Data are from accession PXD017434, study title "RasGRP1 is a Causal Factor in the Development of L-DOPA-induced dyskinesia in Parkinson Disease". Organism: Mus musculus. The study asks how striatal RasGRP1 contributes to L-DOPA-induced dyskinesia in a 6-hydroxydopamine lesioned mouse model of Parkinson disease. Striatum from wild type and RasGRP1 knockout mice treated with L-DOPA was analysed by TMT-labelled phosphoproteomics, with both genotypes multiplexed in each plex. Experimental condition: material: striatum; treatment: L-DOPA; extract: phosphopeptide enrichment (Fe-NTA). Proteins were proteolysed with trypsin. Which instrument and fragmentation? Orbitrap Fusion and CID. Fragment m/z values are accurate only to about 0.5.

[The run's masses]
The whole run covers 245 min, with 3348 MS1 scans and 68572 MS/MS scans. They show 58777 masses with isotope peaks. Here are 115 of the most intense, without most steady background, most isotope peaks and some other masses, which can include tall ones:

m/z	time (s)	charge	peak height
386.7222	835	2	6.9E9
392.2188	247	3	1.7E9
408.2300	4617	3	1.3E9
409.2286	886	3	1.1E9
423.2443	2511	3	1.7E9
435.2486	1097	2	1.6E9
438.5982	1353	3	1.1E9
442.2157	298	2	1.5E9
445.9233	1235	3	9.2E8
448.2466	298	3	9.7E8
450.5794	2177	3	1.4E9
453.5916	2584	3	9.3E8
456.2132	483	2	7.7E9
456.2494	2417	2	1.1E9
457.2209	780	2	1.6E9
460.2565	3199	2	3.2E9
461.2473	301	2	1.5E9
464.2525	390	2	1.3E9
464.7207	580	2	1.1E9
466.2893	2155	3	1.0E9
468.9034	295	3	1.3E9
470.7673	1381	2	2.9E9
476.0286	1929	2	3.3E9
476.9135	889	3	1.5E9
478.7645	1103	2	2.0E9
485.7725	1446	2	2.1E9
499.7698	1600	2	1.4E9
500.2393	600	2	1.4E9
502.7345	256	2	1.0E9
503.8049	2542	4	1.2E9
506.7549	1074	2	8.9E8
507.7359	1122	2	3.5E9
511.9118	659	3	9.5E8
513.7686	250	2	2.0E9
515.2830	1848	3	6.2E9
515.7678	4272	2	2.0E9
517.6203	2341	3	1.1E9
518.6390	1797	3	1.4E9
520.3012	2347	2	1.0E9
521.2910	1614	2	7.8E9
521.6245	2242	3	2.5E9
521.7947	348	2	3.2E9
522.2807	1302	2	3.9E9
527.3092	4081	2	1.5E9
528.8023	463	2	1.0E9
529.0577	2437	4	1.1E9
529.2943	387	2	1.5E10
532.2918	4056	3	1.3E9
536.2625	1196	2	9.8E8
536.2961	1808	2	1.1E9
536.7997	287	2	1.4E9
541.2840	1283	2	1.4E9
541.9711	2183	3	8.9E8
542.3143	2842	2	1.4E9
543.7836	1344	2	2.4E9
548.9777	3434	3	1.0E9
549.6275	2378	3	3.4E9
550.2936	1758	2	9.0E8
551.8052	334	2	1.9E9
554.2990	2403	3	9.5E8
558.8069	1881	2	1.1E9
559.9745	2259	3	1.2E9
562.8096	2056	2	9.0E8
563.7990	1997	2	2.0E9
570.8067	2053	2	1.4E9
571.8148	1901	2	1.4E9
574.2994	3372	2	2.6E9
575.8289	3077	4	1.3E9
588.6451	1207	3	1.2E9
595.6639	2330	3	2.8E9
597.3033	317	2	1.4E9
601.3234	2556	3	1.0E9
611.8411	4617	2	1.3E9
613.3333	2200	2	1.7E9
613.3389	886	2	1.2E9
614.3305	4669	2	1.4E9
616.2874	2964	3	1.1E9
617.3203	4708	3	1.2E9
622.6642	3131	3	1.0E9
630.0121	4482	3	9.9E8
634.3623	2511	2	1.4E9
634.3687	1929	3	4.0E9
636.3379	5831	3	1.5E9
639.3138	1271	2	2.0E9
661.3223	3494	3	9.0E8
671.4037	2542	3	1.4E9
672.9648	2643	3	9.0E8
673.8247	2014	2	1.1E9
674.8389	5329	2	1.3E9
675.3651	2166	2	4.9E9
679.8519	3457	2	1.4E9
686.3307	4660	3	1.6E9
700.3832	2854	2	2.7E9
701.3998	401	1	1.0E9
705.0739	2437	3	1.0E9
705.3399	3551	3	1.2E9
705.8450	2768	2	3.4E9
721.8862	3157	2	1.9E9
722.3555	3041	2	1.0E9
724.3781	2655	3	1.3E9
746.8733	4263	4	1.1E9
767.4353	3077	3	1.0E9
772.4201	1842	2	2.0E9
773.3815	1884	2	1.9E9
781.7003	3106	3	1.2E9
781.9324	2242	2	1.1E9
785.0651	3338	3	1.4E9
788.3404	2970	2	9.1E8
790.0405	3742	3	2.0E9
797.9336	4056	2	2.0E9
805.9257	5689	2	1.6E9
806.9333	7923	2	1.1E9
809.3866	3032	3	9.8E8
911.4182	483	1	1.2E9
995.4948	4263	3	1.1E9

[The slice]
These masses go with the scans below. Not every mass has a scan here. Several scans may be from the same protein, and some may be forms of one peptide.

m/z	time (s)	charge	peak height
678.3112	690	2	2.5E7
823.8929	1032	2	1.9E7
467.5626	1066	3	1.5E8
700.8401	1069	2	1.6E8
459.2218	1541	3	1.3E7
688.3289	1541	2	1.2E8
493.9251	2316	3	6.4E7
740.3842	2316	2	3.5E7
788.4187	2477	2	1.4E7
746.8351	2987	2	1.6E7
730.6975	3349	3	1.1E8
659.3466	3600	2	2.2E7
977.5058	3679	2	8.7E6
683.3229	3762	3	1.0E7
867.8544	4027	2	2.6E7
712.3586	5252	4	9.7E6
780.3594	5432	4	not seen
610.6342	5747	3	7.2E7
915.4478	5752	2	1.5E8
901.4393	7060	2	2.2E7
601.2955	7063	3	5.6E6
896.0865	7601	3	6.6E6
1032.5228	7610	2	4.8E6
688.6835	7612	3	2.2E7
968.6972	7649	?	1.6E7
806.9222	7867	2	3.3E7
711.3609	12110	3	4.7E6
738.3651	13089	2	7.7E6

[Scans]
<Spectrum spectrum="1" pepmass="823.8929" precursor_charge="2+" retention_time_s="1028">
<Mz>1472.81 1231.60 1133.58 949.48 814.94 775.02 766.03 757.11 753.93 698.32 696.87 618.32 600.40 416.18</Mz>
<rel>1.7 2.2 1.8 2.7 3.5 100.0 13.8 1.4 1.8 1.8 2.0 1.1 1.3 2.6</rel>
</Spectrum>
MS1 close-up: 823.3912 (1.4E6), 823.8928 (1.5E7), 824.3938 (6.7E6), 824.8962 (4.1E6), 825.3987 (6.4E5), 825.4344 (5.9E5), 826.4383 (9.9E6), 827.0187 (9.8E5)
Possible peptides: {"(tmt)-ADS(ph)DSSQK(tmt)DR": "75%", "(tmt)-ADSDS(ph)SQK(tmt)DR": "5%", "(tmt)-ADSDSS(ph)QK(tmt)DR": "5%"}
From: Rho guanine nucleotide exchange factor 2 (Arhgef2, Q60875)
Peak labels for the leading candidate:
m/z 949.48: y6
m/z 1231.60: y8
m/z 416.18: b2
m/z 698.32: b4
m/z 1472.81: b9
m/z 1133.58: y8-H3PO4
m/z 600.40: b4-H3PO4
m/z 775.02: precursor-H3PO4++
m/z 814.94: precursor-H2O++

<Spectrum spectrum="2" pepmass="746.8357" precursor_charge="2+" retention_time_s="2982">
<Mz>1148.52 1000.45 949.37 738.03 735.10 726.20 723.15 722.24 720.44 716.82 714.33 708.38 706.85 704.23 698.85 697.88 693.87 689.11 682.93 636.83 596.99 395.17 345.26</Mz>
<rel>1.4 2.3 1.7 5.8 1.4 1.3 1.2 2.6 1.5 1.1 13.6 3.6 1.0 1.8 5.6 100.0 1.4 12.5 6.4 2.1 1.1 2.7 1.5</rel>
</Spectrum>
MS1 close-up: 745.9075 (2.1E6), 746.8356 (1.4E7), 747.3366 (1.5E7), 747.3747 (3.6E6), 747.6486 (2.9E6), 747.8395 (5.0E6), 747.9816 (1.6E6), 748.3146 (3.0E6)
Possible peptides: {"(tmt)-DGSLNQS(ph)SGYR": "45%", "(tmt)-DGSLNQSS(ph)GYR": "35%", "(tmt)-DGS(ph)LNQSSGYR": "10%"}
From: Tyrosine-protein kinase Fyn (Fyn, P39688)
Peak labels for the leading candidate:
m/z 395.17: y3
m/z 345.26: b1
m/z 1000.45: b8-H3PO4
m/z 697.88: precursor-H3PO4++
m/z 738.03: precursor-H2O++

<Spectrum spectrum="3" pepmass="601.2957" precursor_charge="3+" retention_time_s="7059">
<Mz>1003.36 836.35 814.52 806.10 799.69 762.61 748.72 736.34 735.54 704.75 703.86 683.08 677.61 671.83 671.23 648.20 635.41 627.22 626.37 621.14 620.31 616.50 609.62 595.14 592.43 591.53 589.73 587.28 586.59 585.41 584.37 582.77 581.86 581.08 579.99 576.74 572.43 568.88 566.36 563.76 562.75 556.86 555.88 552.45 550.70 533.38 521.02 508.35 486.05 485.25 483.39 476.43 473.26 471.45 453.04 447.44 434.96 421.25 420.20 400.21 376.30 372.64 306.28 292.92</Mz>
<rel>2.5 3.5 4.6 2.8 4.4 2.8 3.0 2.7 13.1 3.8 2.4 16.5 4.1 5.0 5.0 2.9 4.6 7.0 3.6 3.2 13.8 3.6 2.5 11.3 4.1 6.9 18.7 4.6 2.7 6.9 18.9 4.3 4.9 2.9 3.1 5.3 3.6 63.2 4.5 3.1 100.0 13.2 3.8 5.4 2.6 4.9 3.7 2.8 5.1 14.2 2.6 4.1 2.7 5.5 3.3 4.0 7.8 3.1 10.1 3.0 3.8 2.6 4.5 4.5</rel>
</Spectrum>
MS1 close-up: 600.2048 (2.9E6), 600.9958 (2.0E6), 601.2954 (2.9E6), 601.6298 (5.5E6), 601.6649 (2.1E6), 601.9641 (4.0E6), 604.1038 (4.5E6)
Possible peptides: {"(tmt)-QILSQS(ph)TDSLNMR": "90%", "(tmt)-QILSQST(ph)DSLNMR": "5%"}
From: Rho guanine nucleotide exchange factor 2 (Arhgef2, Q60875)
Peak labels for the leading candidate:
m/z 306.28: y2
m/z 420.20: y3
m/z 533.38: y4
m/z 620.31: y5
m/z 735.54: y6
m/z 836.35: y7
m/z 1003.36: y8
m/z 471.45: b2
m/z 584.37: b3
m/z 485.25: b7-H3PO4++
m/z 683.08: b10-H2O++
m/z 568.88: precursor-H3PO4+++
m/z 421.25: y3 isotope
m/z 585.41: b3 isotope
m/z 621.14: y5 isotope
m/z 736.34: y6 isotope

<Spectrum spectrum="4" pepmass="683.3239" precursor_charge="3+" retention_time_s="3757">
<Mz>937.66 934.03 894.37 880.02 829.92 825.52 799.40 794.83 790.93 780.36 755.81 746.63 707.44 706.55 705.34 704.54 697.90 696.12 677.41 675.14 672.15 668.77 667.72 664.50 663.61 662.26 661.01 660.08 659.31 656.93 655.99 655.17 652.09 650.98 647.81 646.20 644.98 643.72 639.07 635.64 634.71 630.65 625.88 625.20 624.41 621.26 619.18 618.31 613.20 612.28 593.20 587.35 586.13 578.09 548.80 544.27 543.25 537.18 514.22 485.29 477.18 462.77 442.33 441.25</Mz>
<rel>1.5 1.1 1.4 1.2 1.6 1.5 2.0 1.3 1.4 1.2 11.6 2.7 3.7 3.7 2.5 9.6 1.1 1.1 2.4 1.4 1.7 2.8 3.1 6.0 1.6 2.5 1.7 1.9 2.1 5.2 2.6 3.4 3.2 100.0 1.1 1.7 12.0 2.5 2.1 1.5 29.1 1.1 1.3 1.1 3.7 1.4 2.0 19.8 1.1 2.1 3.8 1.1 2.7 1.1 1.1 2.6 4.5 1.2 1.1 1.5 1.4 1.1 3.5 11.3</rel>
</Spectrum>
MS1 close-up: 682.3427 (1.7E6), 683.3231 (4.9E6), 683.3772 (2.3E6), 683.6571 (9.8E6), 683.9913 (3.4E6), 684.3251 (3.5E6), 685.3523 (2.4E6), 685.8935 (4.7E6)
Possible peptides: {"(tmt)-AAS(ph)PYSQRPAS(ph)PTAVR": "75%", "(tmt)-AAS(ph)PYS(ph)QRPASPTAVR": "10%"}
From: Plakophilin-4 (Pkp4, Q68FH0)
Peak labels for the leading candidate:
m/z 543.25: y5
m/z 755.81: y13++
m/z 799.40: b5
m/z 634.71: b9++
m/z 612.28: y6-H3PO4
m/z 441.25: b3-H3PO4
m/z 618.31: b4-H2O
m/z 704.54: b11-H3PO4++
m/z 650.98: precursor-H3PO4+++
m/z 442.33: b3-H3PO4 isotope
m/z 619.18: b4-H2O isotope

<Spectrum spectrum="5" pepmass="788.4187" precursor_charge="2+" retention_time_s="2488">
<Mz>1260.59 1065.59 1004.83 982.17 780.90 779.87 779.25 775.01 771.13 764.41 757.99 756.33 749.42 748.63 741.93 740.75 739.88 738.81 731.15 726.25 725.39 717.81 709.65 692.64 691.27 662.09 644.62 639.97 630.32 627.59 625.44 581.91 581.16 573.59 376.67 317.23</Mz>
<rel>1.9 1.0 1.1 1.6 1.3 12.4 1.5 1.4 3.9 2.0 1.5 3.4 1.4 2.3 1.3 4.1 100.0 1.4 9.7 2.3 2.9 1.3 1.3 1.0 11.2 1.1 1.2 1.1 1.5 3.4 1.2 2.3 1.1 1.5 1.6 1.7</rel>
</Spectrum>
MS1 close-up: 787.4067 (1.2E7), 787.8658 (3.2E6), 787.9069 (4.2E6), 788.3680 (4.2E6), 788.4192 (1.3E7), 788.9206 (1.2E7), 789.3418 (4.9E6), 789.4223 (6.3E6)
Possible peptides: {"(tmt)-SPPGGTHGS(ph)LK(tmt)": "90%", "(tmt)-SPPGGT(ph)HGSLK(tmt)": "10%"}
From: Adhesion G protein-coupled receptor L1 (Adgrl1, Q80TR1)
Peak labels for the leading candidate:
m/z 739.88: precursor-H3PO4++

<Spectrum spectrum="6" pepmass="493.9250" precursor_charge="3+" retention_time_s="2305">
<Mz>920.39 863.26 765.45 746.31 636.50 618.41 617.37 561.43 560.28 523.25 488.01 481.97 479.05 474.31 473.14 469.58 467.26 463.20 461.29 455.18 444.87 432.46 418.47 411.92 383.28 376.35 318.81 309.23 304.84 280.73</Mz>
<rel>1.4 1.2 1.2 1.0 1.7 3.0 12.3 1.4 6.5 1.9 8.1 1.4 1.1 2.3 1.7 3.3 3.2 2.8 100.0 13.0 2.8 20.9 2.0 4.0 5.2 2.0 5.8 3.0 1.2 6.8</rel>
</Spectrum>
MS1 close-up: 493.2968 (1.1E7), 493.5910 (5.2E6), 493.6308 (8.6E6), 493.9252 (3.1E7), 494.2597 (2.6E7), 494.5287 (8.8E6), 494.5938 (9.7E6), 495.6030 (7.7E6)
Possible peptides: {"(tmt)-S(ph)HSLEGPSK(tmt)": "60%", "(tmt)-SHS(ph)LEGPSK(tmt)": "40%"}
From: Disks large-associated protein 1 (Dlgap1, Q9D415)
Peak labels for the leading candidate:
m/z 376.35: y1
m/z 463.20: y2
m/z 560.28: y3
m/z 280.73: y3++
m/z 617.37: y4
m/z 309.23: y4++
m/z 432.46: b5++
m/z 920.39: b6
m/z 523.25: b3-H3PO4
m/z 636.50: b4-H3PO4
m/z 318.81: b4-H3PO4++
m/z 765.45: b5-H3PO4
m/z 383.28: b5-H3PO4++
m/z 411.92: b6-H3PO4++
m/z 461.29: precursor-H3PO4+++
m/z 488.01: precursor-H2O+++
m/z 561.43: y3 isotope
m/z 618.41: y4 isotope

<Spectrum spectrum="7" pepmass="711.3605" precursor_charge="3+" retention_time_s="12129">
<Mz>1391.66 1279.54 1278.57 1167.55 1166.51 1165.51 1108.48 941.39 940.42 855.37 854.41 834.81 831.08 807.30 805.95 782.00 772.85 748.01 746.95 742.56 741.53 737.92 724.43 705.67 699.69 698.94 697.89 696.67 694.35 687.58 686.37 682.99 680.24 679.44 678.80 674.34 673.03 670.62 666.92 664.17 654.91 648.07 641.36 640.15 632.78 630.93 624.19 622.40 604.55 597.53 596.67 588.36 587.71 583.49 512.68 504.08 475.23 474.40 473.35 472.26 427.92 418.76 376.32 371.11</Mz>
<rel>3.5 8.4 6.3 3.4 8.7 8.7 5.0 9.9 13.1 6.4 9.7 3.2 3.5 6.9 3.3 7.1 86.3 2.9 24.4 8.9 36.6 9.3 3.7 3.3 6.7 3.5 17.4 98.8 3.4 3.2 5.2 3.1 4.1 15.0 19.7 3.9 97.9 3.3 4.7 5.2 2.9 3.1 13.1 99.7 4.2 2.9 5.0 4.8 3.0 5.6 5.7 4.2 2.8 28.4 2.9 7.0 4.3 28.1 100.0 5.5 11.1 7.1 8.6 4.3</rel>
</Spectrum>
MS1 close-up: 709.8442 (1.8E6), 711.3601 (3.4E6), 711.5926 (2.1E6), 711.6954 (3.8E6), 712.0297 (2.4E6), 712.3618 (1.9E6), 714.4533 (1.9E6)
Possible peptides: {"(tmt)-S(ph)LDSLDPAGLLTS(ph)PK(tmt)": "50%", "(tmt)-SLDS(ph)LDPAGLLTS(ph)PK(tmt)": "50%"}
From: Disks large-associated protein 1 (Dlgap1, Q9D415)
Peak labels for the leading candidate:
m/z 376.32: y1
m/z 473.35: y2
m/z 741.53: y4
m/z 854.41: y5
m/z 427.92: y5++
m/z 512.68: y7++
m/z 940.42: b6
m/z 1108.48: b8
m/z 1165.51: b9
m/z 583.49: b9++
m/z 1278.57: b10
m/z 1391.66: b11
m/z 696.67: b11++
m/z 746.95: b12++
m/z 622.40: y3-H2O
m/z 724.43: y4-NH3
m/z 694.35: b4-H2O
m/z 807.30: b5-H2O
m/z 630.93: b10-H2O++
m/z 737.92: b12-H2O++
m/z 640.15: b10++ or y3
m/z 678.80: precursor-H3PO4+++
m/z 474.40: y2 isotope
m/z 742.56: y4 isotope
m/z 855.37: y5 isotope
m/z 941.39: b6 isotope

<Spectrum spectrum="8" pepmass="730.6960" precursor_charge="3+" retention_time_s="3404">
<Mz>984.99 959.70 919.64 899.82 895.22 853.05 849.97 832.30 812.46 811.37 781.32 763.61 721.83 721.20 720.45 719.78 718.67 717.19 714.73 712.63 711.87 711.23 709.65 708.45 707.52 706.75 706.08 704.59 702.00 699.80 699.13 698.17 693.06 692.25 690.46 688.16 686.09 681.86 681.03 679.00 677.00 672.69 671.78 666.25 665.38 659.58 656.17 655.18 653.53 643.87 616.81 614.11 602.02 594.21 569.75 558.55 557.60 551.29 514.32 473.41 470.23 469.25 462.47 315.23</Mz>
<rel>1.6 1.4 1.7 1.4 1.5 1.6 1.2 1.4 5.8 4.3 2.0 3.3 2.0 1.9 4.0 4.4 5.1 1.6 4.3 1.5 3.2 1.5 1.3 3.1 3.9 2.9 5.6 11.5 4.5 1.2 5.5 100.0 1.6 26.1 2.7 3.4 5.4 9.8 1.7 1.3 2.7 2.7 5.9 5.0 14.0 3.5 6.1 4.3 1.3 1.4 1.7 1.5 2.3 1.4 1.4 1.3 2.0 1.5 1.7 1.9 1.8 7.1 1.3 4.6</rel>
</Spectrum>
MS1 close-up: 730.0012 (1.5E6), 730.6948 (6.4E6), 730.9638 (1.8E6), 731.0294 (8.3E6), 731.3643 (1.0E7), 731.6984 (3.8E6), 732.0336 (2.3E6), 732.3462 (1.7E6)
Possible peptides: {"(tmt)-VAS(ph)PSQGQVGSSS(ph)PK(tmt)R": "65%", "(tmt)-VAS(ph)PSQGQVGS(ph)SSPK(tmt)R": "10%", "(tmt)-VAS(ph)PSQGQVGSS(ph)SPK(tmt)R": "10%"}
From: Plakophilin-4 (Pkp4, Q68FH0)
Peak labels for the leading candidate:
m/z 315.23: y3++
m/z 720.45: y11++
m/z 812.46: y13++
m/z 469.25: b3-H3PO4
m/z 698.17: precursor-H3PO4+++
m/z 470.23: b3-H3PO4 isotope

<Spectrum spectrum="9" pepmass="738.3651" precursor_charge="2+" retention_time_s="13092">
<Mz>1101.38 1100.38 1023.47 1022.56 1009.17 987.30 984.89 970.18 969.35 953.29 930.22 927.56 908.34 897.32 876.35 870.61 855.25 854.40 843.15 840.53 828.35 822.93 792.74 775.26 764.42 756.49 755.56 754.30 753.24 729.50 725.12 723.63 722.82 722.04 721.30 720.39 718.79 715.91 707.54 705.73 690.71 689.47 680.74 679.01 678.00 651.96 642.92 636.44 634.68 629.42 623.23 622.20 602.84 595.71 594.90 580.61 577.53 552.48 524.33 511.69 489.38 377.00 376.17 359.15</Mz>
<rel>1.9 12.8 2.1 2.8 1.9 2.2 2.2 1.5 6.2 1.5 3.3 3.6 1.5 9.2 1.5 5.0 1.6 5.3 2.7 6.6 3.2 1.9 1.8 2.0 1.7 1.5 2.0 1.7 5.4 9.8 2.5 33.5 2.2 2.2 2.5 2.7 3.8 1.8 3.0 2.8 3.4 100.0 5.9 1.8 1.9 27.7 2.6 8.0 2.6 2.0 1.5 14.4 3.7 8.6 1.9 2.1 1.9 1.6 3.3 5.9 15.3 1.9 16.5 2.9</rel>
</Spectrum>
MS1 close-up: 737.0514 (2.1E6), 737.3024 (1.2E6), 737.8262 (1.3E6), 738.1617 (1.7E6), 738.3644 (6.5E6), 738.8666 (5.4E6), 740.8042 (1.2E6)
Possible peptides: {"(ac)-MLS(ph)PAMSFLK(tmt)": "99%"}
From: Methylosome subunit pICln (Clns1a, Q923F1)
Peak labels:
m/z 376.17: y1
m/z 489.38: y2
m/z 636.44: y3
m/z 723.63: y4
m/z 854.40: y5
m/z 1022.56: y7
m/z 595.71: y8++
m/z 651.96: y9++
m/z 622.20: b5
m/z 753.24: b6
m/z 987.30: b8
m/z 1100.38: b9
m/z 359.15: y1-NH3
m/z 602.84: y9-H3PO4++
m/z 524.33: b5-H3PO4
m/z 969.35: b8-H2O
m/z 689.47: precursor-H3PO4++
m/z 729.50: precursor-H2O++
m/z 377.00: y1 isotope
m/z 623.23: b5 isotope
m/z 754.30: b6 isotope
m/z 855.25: y5 isotope
m/z 970.18: b8-H2O isotope
m/z 1023.47: y7 isotope
m/z 1101.38: b9 isotope

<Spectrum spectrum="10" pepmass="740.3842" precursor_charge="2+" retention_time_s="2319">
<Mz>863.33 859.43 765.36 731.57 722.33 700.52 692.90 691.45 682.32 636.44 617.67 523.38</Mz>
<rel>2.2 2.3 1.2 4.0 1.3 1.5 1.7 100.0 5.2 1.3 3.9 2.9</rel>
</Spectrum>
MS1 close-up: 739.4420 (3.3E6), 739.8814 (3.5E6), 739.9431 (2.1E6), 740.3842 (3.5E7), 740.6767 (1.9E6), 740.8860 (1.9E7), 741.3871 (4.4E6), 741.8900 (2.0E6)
Possible peptides: {"(tmt)-SHS(ph)LEGPSK(tmt)": "50%", "(tmt)-S(ph)HSLEGPSK(tmt)": "40%"}
From: Disks large-associated protein 1 (Dlgap1, Q9D415)
Peak labels for the leading candidate:
m/z 859.43: y6
m/z 863.33: b5
m/z 523.38: b3-H3PO4
m/z 636.44: b4-H3PO4
m/z 765.36: b5-H3PO4
m/z 691.45: precursor-H3PO4++
m/z 731.57: precursor-H2O++

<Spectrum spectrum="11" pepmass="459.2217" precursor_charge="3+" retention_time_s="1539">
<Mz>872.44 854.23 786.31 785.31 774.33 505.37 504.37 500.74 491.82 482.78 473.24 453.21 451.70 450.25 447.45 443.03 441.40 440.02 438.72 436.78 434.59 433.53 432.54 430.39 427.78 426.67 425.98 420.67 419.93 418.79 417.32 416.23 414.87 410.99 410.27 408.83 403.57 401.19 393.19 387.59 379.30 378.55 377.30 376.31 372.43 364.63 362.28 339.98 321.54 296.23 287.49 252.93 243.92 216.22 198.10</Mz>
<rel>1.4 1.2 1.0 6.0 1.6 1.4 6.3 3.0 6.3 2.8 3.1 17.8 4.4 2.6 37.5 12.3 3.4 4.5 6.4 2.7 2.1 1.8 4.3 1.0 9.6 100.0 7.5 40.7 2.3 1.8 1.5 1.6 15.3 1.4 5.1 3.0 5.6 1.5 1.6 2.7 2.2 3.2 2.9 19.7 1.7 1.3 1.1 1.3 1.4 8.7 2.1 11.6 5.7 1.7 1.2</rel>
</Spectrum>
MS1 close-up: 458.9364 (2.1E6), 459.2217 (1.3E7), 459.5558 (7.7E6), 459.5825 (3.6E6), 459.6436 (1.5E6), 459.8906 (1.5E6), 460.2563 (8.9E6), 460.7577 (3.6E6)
Possible peptides: {"(tmt)-ADS(ph)DSSQK(tmt)": "90%", "(tmt)-ADSDS(ph)SQK(tmt)": "5%"}
From: Rho guanine nucleotide exchange factor 2 (Arhgef2, Q60875)
Peak labels for the leading candidate:
m/z 376.31: y1
m/z 504.37: y2
m/z 252.93: y2++
m/z 296.23: y3++
m/z 785.31: b5
m/z 436.78: b6++
m/z 500.74: b7++
m/z 774.33: b6-H3PO4
m/z 451.70: b7-H3PO4++
m/z 491.82: b7-H2O++
m/z 426.67: precursor-H3PO4+++
m/z 453.21: precursor-H2O+++
m/z 377.30: y1 isotope
m/z 505.37: y2 isotope
m/z 786.31: b5 isotope

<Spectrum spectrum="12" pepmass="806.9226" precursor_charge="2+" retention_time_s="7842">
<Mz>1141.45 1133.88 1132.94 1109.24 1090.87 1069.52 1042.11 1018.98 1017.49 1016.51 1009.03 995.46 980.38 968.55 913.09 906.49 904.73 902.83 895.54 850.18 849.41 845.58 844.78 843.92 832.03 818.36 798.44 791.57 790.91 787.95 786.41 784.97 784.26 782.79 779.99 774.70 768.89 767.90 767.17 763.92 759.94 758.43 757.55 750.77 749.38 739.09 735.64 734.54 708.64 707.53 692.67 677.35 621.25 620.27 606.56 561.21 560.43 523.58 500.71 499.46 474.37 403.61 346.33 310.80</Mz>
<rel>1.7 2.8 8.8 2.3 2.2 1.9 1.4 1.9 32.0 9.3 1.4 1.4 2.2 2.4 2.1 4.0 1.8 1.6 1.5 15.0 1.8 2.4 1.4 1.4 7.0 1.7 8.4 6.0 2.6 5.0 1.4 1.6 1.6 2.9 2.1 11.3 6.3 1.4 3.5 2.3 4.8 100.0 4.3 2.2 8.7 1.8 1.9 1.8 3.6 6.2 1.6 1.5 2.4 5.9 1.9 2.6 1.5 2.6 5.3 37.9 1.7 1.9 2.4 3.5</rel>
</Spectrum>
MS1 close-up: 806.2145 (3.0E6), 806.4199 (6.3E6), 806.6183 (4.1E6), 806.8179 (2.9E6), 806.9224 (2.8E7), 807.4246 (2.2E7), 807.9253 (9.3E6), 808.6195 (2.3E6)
Possible peptides: not identified

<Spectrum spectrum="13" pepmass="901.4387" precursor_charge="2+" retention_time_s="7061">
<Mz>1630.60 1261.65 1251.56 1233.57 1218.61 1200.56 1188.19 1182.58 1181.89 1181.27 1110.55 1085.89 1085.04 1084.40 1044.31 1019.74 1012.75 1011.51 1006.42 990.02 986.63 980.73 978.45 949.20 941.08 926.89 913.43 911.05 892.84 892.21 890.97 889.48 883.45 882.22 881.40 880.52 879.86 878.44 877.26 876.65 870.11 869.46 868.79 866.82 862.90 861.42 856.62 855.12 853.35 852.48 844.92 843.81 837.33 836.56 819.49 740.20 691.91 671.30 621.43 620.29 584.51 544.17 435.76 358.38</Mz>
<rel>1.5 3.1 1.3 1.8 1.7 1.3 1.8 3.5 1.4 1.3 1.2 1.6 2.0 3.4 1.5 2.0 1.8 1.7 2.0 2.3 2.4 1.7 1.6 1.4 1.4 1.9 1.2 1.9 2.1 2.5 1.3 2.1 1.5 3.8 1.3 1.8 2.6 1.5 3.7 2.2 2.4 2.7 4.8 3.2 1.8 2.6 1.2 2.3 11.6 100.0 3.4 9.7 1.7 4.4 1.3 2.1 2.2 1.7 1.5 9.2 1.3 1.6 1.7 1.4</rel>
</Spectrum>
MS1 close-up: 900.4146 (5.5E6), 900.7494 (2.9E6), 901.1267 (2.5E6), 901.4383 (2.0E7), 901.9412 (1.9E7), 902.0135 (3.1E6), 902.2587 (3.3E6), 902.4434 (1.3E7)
Possible peptides: {"(tmt)-QILSQS(ph)TDSLNMR": "65%", "(tmt)-QILS(ph)QSTDSLNMR": "30%"}
From: Rho guanine nucleotide exchange factor 2 (Arhgef2, Q60875)
Peak labels for the leading candidate:
m/z 620.29: y5
m/z 836.56: y7
m/z 1182.58: b8
m/z 1233.57: y11-H3PO4
m/z 1084.40: b8-H3PO4
m/z 852.48: precursor-H3PO4++
m/z 621.43: y5 isotope

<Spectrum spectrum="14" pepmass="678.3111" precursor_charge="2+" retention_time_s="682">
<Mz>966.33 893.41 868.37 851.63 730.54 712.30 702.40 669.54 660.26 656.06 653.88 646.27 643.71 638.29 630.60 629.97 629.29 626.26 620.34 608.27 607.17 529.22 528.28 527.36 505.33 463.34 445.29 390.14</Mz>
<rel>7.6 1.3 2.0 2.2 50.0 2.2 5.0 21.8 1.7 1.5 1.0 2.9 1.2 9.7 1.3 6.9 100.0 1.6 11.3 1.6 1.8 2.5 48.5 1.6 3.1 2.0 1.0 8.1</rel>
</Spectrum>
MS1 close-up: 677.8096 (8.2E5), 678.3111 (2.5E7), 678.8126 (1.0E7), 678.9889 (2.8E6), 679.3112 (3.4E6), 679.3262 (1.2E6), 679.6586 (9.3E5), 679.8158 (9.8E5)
Possible peptides: {"(tmt)-SQT(ph)PQDTNR": "98%"}
From: BCL2/adenovirus E1B 19 kDa protein-interacting protein 3 (Bnip3, O55003)
Peak labels:
m/z 390.14: y3
m/z 505.33: y4
m/z 730.54: y6
m/z 851.63: b5
m/z 966.33: b6
m/z 712.30: y6-H2O
m/z 528.28: b3-H3PO4
m/z 868.37: b6-H3PO4
m/z 629.29: precursor-H3PO4++
m/z 669.54: precursor-H2O++
m/z 529.22: b3-H3PO4 isotope

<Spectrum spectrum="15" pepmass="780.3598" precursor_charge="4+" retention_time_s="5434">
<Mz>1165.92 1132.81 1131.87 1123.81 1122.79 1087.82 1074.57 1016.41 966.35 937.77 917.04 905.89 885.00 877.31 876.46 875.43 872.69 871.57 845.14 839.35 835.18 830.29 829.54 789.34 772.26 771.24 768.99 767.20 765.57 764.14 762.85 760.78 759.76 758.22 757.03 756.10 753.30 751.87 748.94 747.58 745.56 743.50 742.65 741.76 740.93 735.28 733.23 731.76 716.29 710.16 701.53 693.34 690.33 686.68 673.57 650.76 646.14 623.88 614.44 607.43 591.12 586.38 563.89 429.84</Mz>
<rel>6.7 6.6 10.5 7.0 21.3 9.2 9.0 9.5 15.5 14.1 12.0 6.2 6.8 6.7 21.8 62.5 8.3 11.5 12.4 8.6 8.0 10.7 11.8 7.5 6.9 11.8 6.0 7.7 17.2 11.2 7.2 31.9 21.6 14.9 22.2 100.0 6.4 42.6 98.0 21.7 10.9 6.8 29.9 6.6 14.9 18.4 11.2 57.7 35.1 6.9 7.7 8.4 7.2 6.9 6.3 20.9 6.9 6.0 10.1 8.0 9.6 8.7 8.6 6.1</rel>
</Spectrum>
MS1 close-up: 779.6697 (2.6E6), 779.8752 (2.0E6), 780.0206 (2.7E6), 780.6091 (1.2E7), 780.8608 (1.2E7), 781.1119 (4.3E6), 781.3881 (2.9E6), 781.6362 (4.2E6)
Possible peptides: {"(tmt)-LQDSSDPDTGSEEEVSSRLSPPHS(ph)PR": "50%", "(tmt)-LQDSSDPDTGSEEEVSSRLS(ph)PPHSPR": "45%"}
From: Rho guanine nucleotide exchange factor 2 (Arhgef2, Q60875)
Peak labels for the leading candidate:
m/z 607.43: y10++
m/z 650.76: y11++
m/z 829.54: y14++
m/z 937.77: y16++
m/z 966.35: y17++
m/z 1016.41: y18++
m/z 748.94: y20+++
m/z 586.38: b3
m/z 875.43: b6
m/z 1131.87: b19++
m/z 753.30: y6-NH3
m/z 885.00: y15-H2O++
m/z 563.89: y9++ or y15-H3PO4+++
m/z 839.35: y7-H2O or y23-H2O+++
m/z 845.14: y15-H3PO4++ or y23+++
m/z 1122.79: y20++ or b19-H2O++
m/z 756.10: precursor-H3PO4++++
m/z 876.46: b6 isotope

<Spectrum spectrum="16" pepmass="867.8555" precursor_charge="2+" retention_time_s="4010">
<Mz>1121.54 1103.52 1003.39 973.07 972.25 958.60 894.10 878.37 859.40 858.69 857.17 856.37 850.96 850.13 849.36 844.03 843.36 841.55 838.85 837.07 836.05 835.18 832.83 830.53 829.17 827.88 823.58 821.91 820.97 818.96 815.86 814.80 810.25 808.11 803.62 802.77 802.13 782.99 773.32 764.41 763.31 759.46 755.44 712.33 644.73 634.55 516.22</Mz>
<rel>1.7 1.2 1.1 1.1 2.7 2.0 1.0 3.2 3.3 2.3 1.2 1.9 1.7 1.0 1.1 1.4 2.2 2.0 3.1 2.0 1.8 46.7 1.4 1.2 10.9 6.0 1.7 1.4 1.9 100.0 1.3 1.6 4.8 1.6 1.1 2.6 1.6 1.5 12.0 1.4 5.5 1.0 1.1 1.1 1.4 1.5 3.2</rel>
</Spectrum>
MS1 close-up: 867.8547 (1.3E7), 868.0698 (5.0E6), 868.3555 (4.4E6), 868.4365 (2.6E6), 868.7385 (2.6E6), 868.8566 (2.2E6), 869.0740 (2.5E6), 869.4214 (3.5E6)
Possible peptides: {"(tmt)-GC(cam)S(ph)QDDEC(cam)VSLR": "90%"}
From: Disks large-associated protein 1 (Dlgap1, Q9D415)
Peak labels:
m/z 763.31: y6
m/z 878.37: y7
m/z 972.25: b6
m/z 516.22: b3-H3PO4
m/z 1003.39: b7-H3PO4
m/z 829.17: a5
m/z 818.96: precursor-H3PO4++
m/z 764.41: y6 isotope
m/z 973.07: b6 isotope

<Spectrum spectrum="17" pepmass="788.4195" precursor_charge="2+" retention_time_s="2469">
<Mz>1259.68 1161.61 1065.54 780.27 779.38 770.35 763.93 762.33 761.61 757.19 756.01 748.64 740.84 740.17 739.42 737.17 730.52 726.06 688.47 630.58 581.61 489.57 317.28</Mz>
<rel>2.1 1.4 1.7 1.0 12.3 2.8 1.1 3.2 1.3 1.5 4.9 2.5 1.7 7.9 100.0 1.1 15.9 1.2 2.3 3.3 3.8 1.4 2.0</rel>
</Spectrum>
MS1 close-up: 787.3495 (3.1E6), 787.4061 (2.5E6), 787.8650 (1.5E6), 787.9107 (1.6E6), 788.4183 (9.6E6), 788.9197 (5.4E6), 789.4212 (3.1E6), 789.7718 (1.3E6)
Possible peptides: {"(tmt)-SPPGGT(ph)HGSLK(tmt)": "50%", "(tmt)-SPPGGTHGS(ph)LK(tmt)": "50%"}
From: Adhesion G protein-coupled receptor L1 (Adgrl1, Q80TR1)
Peak labels for the leading candidate:
m/z 1259.68: y10
m/z 630.58: y10++
m/z 317.28: b1
m/z 1161.61: y10-H3PO4
m/z 739.42: precursor-H3PO4++
m/z 779.38: precursor-H2O++

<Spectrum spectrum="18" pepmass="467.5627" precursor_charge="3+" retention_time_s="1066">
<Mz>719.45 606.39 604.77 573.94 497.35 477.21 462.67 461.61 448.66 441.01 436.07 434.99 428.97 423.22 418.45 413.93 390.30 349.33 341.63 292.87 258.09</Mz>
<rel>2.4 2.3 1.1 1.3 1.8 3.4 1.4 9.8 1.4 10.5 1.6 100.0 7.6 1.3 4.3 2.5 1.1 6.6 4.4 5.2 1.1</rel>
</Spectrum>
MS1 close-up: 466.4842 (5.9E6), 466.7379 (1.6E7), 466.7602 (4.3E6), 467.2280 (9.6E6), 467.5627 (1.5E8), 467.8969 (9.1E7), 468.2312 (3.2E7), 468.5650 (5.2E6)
Possible peptides: {"(tmt)-ERS(ph)LESSQR": "99%"}
From: Disks large-associated protein 1 (Dlgap1, Q9D415)
Peak labels:
m/z 477.21: y4
m/z 606.39: y5
m/z 719.45: y6
m/z 292.87: b3-H3PO4++
m/z 349.33: b4-H3PO4++
m/z 413.93: b5-H3PO4++
m/z 434.99: precursor-H3PO4+++
m/z 461.61: precursor-H2O+++

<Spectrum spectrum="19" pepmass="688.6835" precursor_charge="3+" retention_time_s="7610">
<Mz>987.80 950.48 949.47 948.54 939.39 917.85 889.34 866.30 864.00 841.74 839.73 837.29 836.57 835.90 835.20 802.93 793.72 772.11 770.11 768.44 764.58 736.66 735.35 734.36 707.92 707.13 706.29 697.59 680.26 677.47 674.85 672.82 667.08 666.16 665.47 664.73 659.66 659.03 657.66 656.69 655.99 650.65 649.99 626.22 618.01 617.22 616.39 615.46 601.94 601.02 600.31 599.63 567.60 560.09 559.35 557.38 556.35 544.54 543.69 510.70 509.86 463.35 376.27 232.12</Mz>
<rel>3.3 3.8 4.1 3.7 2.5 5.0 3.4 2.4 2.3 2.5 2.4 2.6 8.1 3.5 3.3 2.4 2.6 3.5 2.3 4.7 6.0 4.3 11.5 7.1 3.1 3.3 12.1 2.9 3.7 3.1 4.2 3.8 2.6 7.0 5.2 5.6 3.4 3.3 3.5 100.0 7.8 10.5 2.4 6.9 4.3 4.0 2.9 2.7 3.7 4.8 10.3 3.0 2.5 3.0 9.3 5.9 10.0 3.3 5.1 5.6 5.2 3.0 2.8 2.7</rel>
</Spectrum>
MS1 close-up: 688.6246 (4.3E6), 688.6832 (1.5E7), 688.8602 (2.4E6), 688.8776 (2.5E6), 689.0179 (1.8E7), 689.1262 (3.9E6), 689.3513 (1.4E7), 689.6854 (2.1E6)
Possible peptides: {"(tmt)-SAVS(ph)PDLHITPIYEGR": "85%", "(tmt)-S(ph)AVSPDLHITPIYEGR": "10%"}
From: Plakophilin-4 (Pkp4, Q68FH0)
Peak labels for the leading candidate:
m/z 232.12: y2
m/z 734.36: y6
m/z 948.54: y8
m/z 600.31: y10++
m/z 706.29: y12++
m/z 866.30: b6
m/z 556.35: b4-H3PO4
m/z 768.44: b6-H3PO4
m/z 509.86: b8-H3PO4++
m/z 665.47: b11-H3PO4++

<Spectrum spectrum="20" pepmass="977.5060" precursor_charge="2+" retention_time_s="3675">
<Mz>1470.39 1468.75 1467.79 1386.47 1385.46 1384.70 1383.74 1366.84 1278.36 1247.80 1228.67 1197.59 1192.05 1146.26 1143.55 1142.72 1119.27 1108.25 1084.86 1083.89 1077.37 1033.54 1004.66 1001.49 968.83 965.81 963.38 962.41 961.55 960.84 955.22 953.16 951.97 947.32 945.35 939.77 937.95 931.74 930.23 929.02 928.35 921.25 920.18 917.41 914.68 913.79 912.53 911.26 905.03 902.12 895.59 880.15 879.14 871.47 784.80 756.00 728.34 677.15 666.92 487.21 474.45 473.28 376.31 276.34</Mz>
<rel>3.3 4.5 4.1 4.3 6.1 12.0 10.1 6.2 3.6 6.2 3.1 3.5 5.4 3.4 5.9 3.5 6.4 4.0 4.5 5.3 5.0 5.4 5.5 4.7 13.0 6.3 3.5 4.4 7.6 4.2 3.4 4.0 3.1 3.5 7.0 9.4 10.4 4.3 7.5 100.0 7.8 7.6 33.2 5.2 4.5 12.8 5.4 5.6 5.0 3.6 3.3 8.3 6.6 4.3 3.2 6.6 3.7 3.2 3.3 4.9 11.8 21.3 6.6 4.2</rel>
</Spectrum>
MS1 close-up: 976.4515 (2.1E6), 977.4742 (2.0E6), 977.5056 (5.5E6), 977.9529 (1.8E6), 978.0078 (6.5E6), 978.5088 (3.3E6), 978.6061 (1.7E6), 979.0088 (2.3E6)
Possible peptides: {"(tmt)-VASPSQGQVGSSS(ph)PK(tmt)": "65%", "(tmt)-VASPSQGQVGSS(ph)SPK(tmt)": "10%", "(tmt)-VASPSQGQVGS(ph)SSPK(tmt)": "10%"}
From: Plakophilin-4 (Pkp4, Q68FH0)
Peak labels for the leading candidate:
m/z 376.31: y1
m/z 473.28: y2
m/z 871.47: y6
m/z 1467.79: y12
m/z 487.21: b3
m/z 1383.74: b13-H3PO4
m/z 968.83: precursor-H2O++
m/z 1468.75: y12 isotope

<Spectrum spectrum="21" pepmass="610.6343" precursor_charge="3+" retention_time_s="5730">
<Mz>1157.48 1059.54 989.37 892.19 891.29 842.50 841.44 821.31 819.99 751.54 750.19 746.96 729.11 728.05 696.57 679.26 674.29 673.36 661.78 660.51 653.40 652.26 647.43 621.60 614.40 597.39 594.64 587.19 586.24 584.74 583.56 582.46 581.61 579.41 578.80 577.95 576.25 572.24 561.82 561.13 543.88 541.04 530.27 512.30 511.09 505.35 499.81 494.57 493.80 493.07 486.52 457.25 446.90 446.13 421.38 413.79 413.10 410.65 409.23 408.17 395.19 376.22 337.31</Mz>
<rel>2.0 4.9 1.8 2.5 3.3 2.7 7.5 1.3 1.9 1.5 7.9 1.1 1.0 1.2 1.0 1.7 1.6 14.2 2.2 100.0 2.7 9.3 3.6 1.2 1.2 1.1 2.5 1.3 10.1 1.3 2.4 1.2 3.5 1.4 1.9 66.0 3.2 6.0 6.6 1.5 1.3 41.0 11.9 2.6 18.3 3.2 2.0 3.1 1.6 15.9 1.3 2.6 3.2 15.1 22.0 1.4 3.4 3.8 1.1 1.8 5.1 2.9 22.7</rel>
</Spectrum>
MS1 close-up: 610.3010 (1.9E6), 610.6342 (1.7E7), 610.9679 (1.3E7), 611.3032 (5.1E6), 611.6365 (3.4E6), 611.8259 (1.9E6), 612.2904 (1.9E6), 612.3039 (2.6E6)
Possible peptides: {"(ac)-S(ph)ETAPAAPAAPAPAEK(tmt)": "90%", "(ac)-SET(ph)APAAPAAPAPAEK(tmt)": "5%"}
From: Histone H1.4 (H1-4, P43274)
Peak labels for the leading candidate:
m/z 376.22: y1
m/z 505.35: y2
m/z 673.36: y4
m/z 337.31: y4++
m/z 841.44: y6
m/z 421.38: y6++
m/z 541.04: y9++
m/z 660.51: y12++
m/z 511.09: b4
m/z 750.19: b7
m/z 989.37: b10
m/z 1157.48: b12
m/z 413.10: b4-H3PO4
m/z 493.07: b4-H2O
m/z 652.26: b7-H3PO4
m/z 410.65: b9-H3PO4++
m/z 891.29: b10-H3PO4
m/z 446.13: b10-H3PO4++
m/z 1059.54: b12-H3PO4
m/z 530.27: b12-H3PO4++
m/z 577.95: precursor-H3PO4+++
m/z 653.40: b7-H3PO4 isotope
m/z 674.29: y4 isotope
m/z 842.50: y6 isotope

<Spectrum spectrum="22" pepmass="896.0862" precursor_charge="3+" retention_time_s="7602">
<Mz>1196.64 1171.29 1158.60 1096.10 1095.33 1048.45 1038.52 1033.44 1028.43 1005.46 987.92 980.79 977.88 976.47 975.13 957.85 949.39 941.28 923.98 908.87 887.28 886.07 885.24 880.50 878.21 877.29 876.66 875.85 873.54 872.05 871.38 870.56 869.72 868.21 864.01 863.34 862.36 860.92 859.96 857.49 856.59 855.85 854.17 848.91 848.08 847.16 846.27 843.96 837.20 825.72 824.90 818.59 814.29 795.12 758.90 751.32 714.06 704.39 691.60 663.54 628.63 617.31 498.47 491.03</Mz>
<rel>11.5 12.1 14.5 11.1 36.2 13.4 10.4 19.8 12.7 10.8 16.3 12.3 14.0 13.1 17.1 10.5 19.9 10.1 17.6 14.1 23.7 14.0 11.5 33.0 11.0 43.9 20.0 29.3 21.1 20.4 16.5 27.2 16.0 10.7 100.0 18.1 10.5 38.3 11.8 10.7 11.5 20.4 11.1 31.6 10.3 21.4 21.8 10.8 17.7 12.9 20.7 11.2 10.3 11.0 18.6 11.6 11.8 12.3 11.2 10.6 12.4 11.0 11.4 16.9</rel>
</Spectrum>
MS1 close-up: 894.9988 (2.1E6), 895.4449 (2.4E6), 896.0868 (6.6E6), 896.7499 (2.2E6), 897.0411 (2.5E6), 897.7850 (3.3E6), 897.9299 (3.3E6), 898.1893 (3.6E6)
Possible peptides: {"(tmt)-TS(ph)PMSHSFANFHYPGVQNLSR": "30%"}
From: WD repeat-containing protein 47 (Wdr47, Q8CGF6), if the peptide is right
Peak labels:
m/z 617.31: y5
m/z 870.56: y8
m/z 1033.44: y9
m/z 1095.33: y19++
m/z 758.90: b11++
m/z 859.96: b13-H3PO4++ or y15-H2O++
m/z 908.87: b13++ or b14-H3PO4++
m/z 871.38: y8 isotope

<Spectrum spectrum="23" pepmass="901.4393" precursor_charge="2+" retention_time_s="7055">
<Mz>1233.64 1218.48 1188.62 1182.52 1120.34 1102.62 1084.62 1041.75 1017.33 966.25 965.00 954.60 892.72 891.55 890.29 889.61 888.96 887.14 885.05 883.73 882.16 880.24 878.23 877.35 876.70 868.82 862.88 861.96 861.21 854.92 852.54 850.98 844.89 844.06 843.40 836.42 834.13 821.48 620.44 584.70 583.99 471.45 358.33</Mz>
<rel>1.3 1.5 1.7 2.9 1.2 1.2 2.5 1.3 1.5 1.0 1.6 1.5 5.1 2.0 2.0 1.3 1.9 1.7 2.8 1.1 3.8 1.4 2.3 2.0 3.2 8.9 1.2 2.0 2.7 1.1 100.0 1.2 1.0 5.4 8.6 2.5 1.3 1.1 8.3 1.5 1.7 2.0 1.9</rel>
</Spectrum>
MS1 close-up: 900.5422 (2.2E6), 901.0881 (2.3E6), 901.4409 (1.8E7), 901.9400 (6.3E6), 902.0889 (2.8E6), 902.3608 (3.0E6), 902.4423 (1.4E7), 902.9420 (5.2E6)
Possible peptides: {"(tmt)-QILS(ph)QSTDSLNMR": "50%", "(tmt)-QILSQS(ph)TDSLNMR": "40%"}
From: Rho guanine nucleotide exchange factor 2 (Arhgef2, Q60875)
Peak labels for the leading candidate:
m/z 620.44: y5
m/z 836.42: y7
m/z 471.45: b2
m/z 1182.52: b8
m/z 1233.64: y11-H3PO4
m/z 868.82: b6-H3PO4
m/z 1084.62: b8-H3PO4
m/z 852.54: precursor-H3PO4++
m/z 892.72: precursor-H2O++

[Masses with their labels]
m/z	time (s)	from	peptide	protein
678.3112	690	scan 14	(tmt)-SQT(ph)PQDTNR	Bnip3
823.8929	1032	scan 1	(tmt)-ADS(ph)DSSQK(tmt)DR (site uncertain)	Arhgef2
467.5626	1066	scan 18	(tmt)-ERS(ph)LESSQR	Dlgap1
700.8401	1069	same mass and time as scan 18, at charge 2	(tmt)-ERS(ph)LESSQR	Dlgap1
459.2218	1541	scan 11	(tmt)-ADS(ph)DSSQK(tmt) (site uncertain)	Arhgef2
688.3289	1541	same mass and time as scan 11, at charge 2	(tmt)-ADS(ph)DSSQK(tmt) (site uncertain)	Arhgef2
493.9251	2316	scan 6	(tmt)-S(ph)HSLEGPSK(tmt) (site uncertain)	Dlgap1
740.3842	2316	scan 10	(tmt)-SHS(ph)LEGPSK(tmt) (site uncertain)	Dlgap1
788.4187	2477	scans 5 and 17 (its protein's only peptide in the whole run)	(tmt)-SPPGGTHGS(ph)LK(tmt) (site uncertain)	Adgrl1 (rests on one peptide)
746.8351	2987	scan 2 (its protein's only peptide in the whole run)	(tmt)-DGSLNQS(ph)SGYR (site uncertain)	Fyn (rests on one peptide)
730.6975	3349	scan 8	(tmt)-VAS(ph)PSQGQVGSSS(ph)PK(tmt)R (site uncertain)	Pkp4
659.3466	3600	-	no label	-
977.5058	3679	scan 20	(tmt)-VASPSQGQVGSSS(ph)PK(tmt) (site uncertain)	Pkp4
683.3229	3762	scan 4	(tmt)-AAS(ph)PYSQRPAS(ph)PTAVR (site uncertain)	Pkp4
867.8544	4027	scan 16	(tmt)-GC(cam)S(ph)QDDEC(cam)VSLR	Dlgap1
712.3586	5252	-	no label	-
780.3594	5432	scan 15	(tmt)-LQDSSDPDTGSEEEVSSRLSPPHS(ph)PR (site uncertain)	Arhgef2
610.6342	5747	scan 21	(ac)-S(ph)ETAPAAPAAPAPAEK(tmt) (site uncertain)	H1-4
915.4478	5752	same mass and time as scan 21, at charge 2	(ac)-S(ph)ETAPAAPAAPAPAEK(tmt) (site uncertain)	H1-4
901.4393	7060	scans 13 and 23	(tmt)-QILSQS(ph)TDSLNMR (site uncertain)	Arhgef2
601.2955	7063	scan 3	(tmt)-QILSQS(ph)TDSLNMR (site uncertain)	Arhgef2
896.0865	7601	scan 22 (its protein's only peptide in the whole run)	(tmt)-TS(ph)PMSHSFANFHYPGVQNLSR (only a guess)	Wdr47, if the peptide is right (rests on one peptide)
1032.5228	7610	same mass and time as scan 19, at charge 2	(tmt)-SAVS(ph)PDLHITPIYEGR (site uncertain)	Pkp4
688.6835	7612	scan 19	(tmt)-SAVS(ph)PDLHITPIYEGR (site uncertain)	Pkp4
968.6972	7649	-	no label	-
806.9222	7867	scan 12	no label	-
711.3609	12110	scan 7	(tmt)-S(ph)LDSLDPAGLLTS(ph)PK(tmt) (site uncertain)	Dlgap1
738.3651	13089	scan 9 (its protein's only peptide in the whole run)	(ac)-MLS(ph)PAMSFLK(tmt)	Clns1a (rests on one peptide)

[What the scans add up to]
- Scans 1, 3, 11, 13, 15 and 23: 4 peptides of Rho guanine nucleotide exchange factor 2 (Arhgef2, Q60875). These scans cover residues 169-181, 716-725 and 936-961 of its 985 residues.
- Scans 4, 8, 19 and 20: 4 peptides of Plakophilin-4 (Pkp4, Q68FH0). These scans cover residues 270-285, 324-339 and 402-417 of its 1190 residues.
- Scans 6, 7, 10, 16 and 18: 4 peptides of Disks large-associated protein 1 (Dlgap1, Q9D415). These scans cover residues 152-160, 425-439, 507-518 and 945-953 of its 992 residues.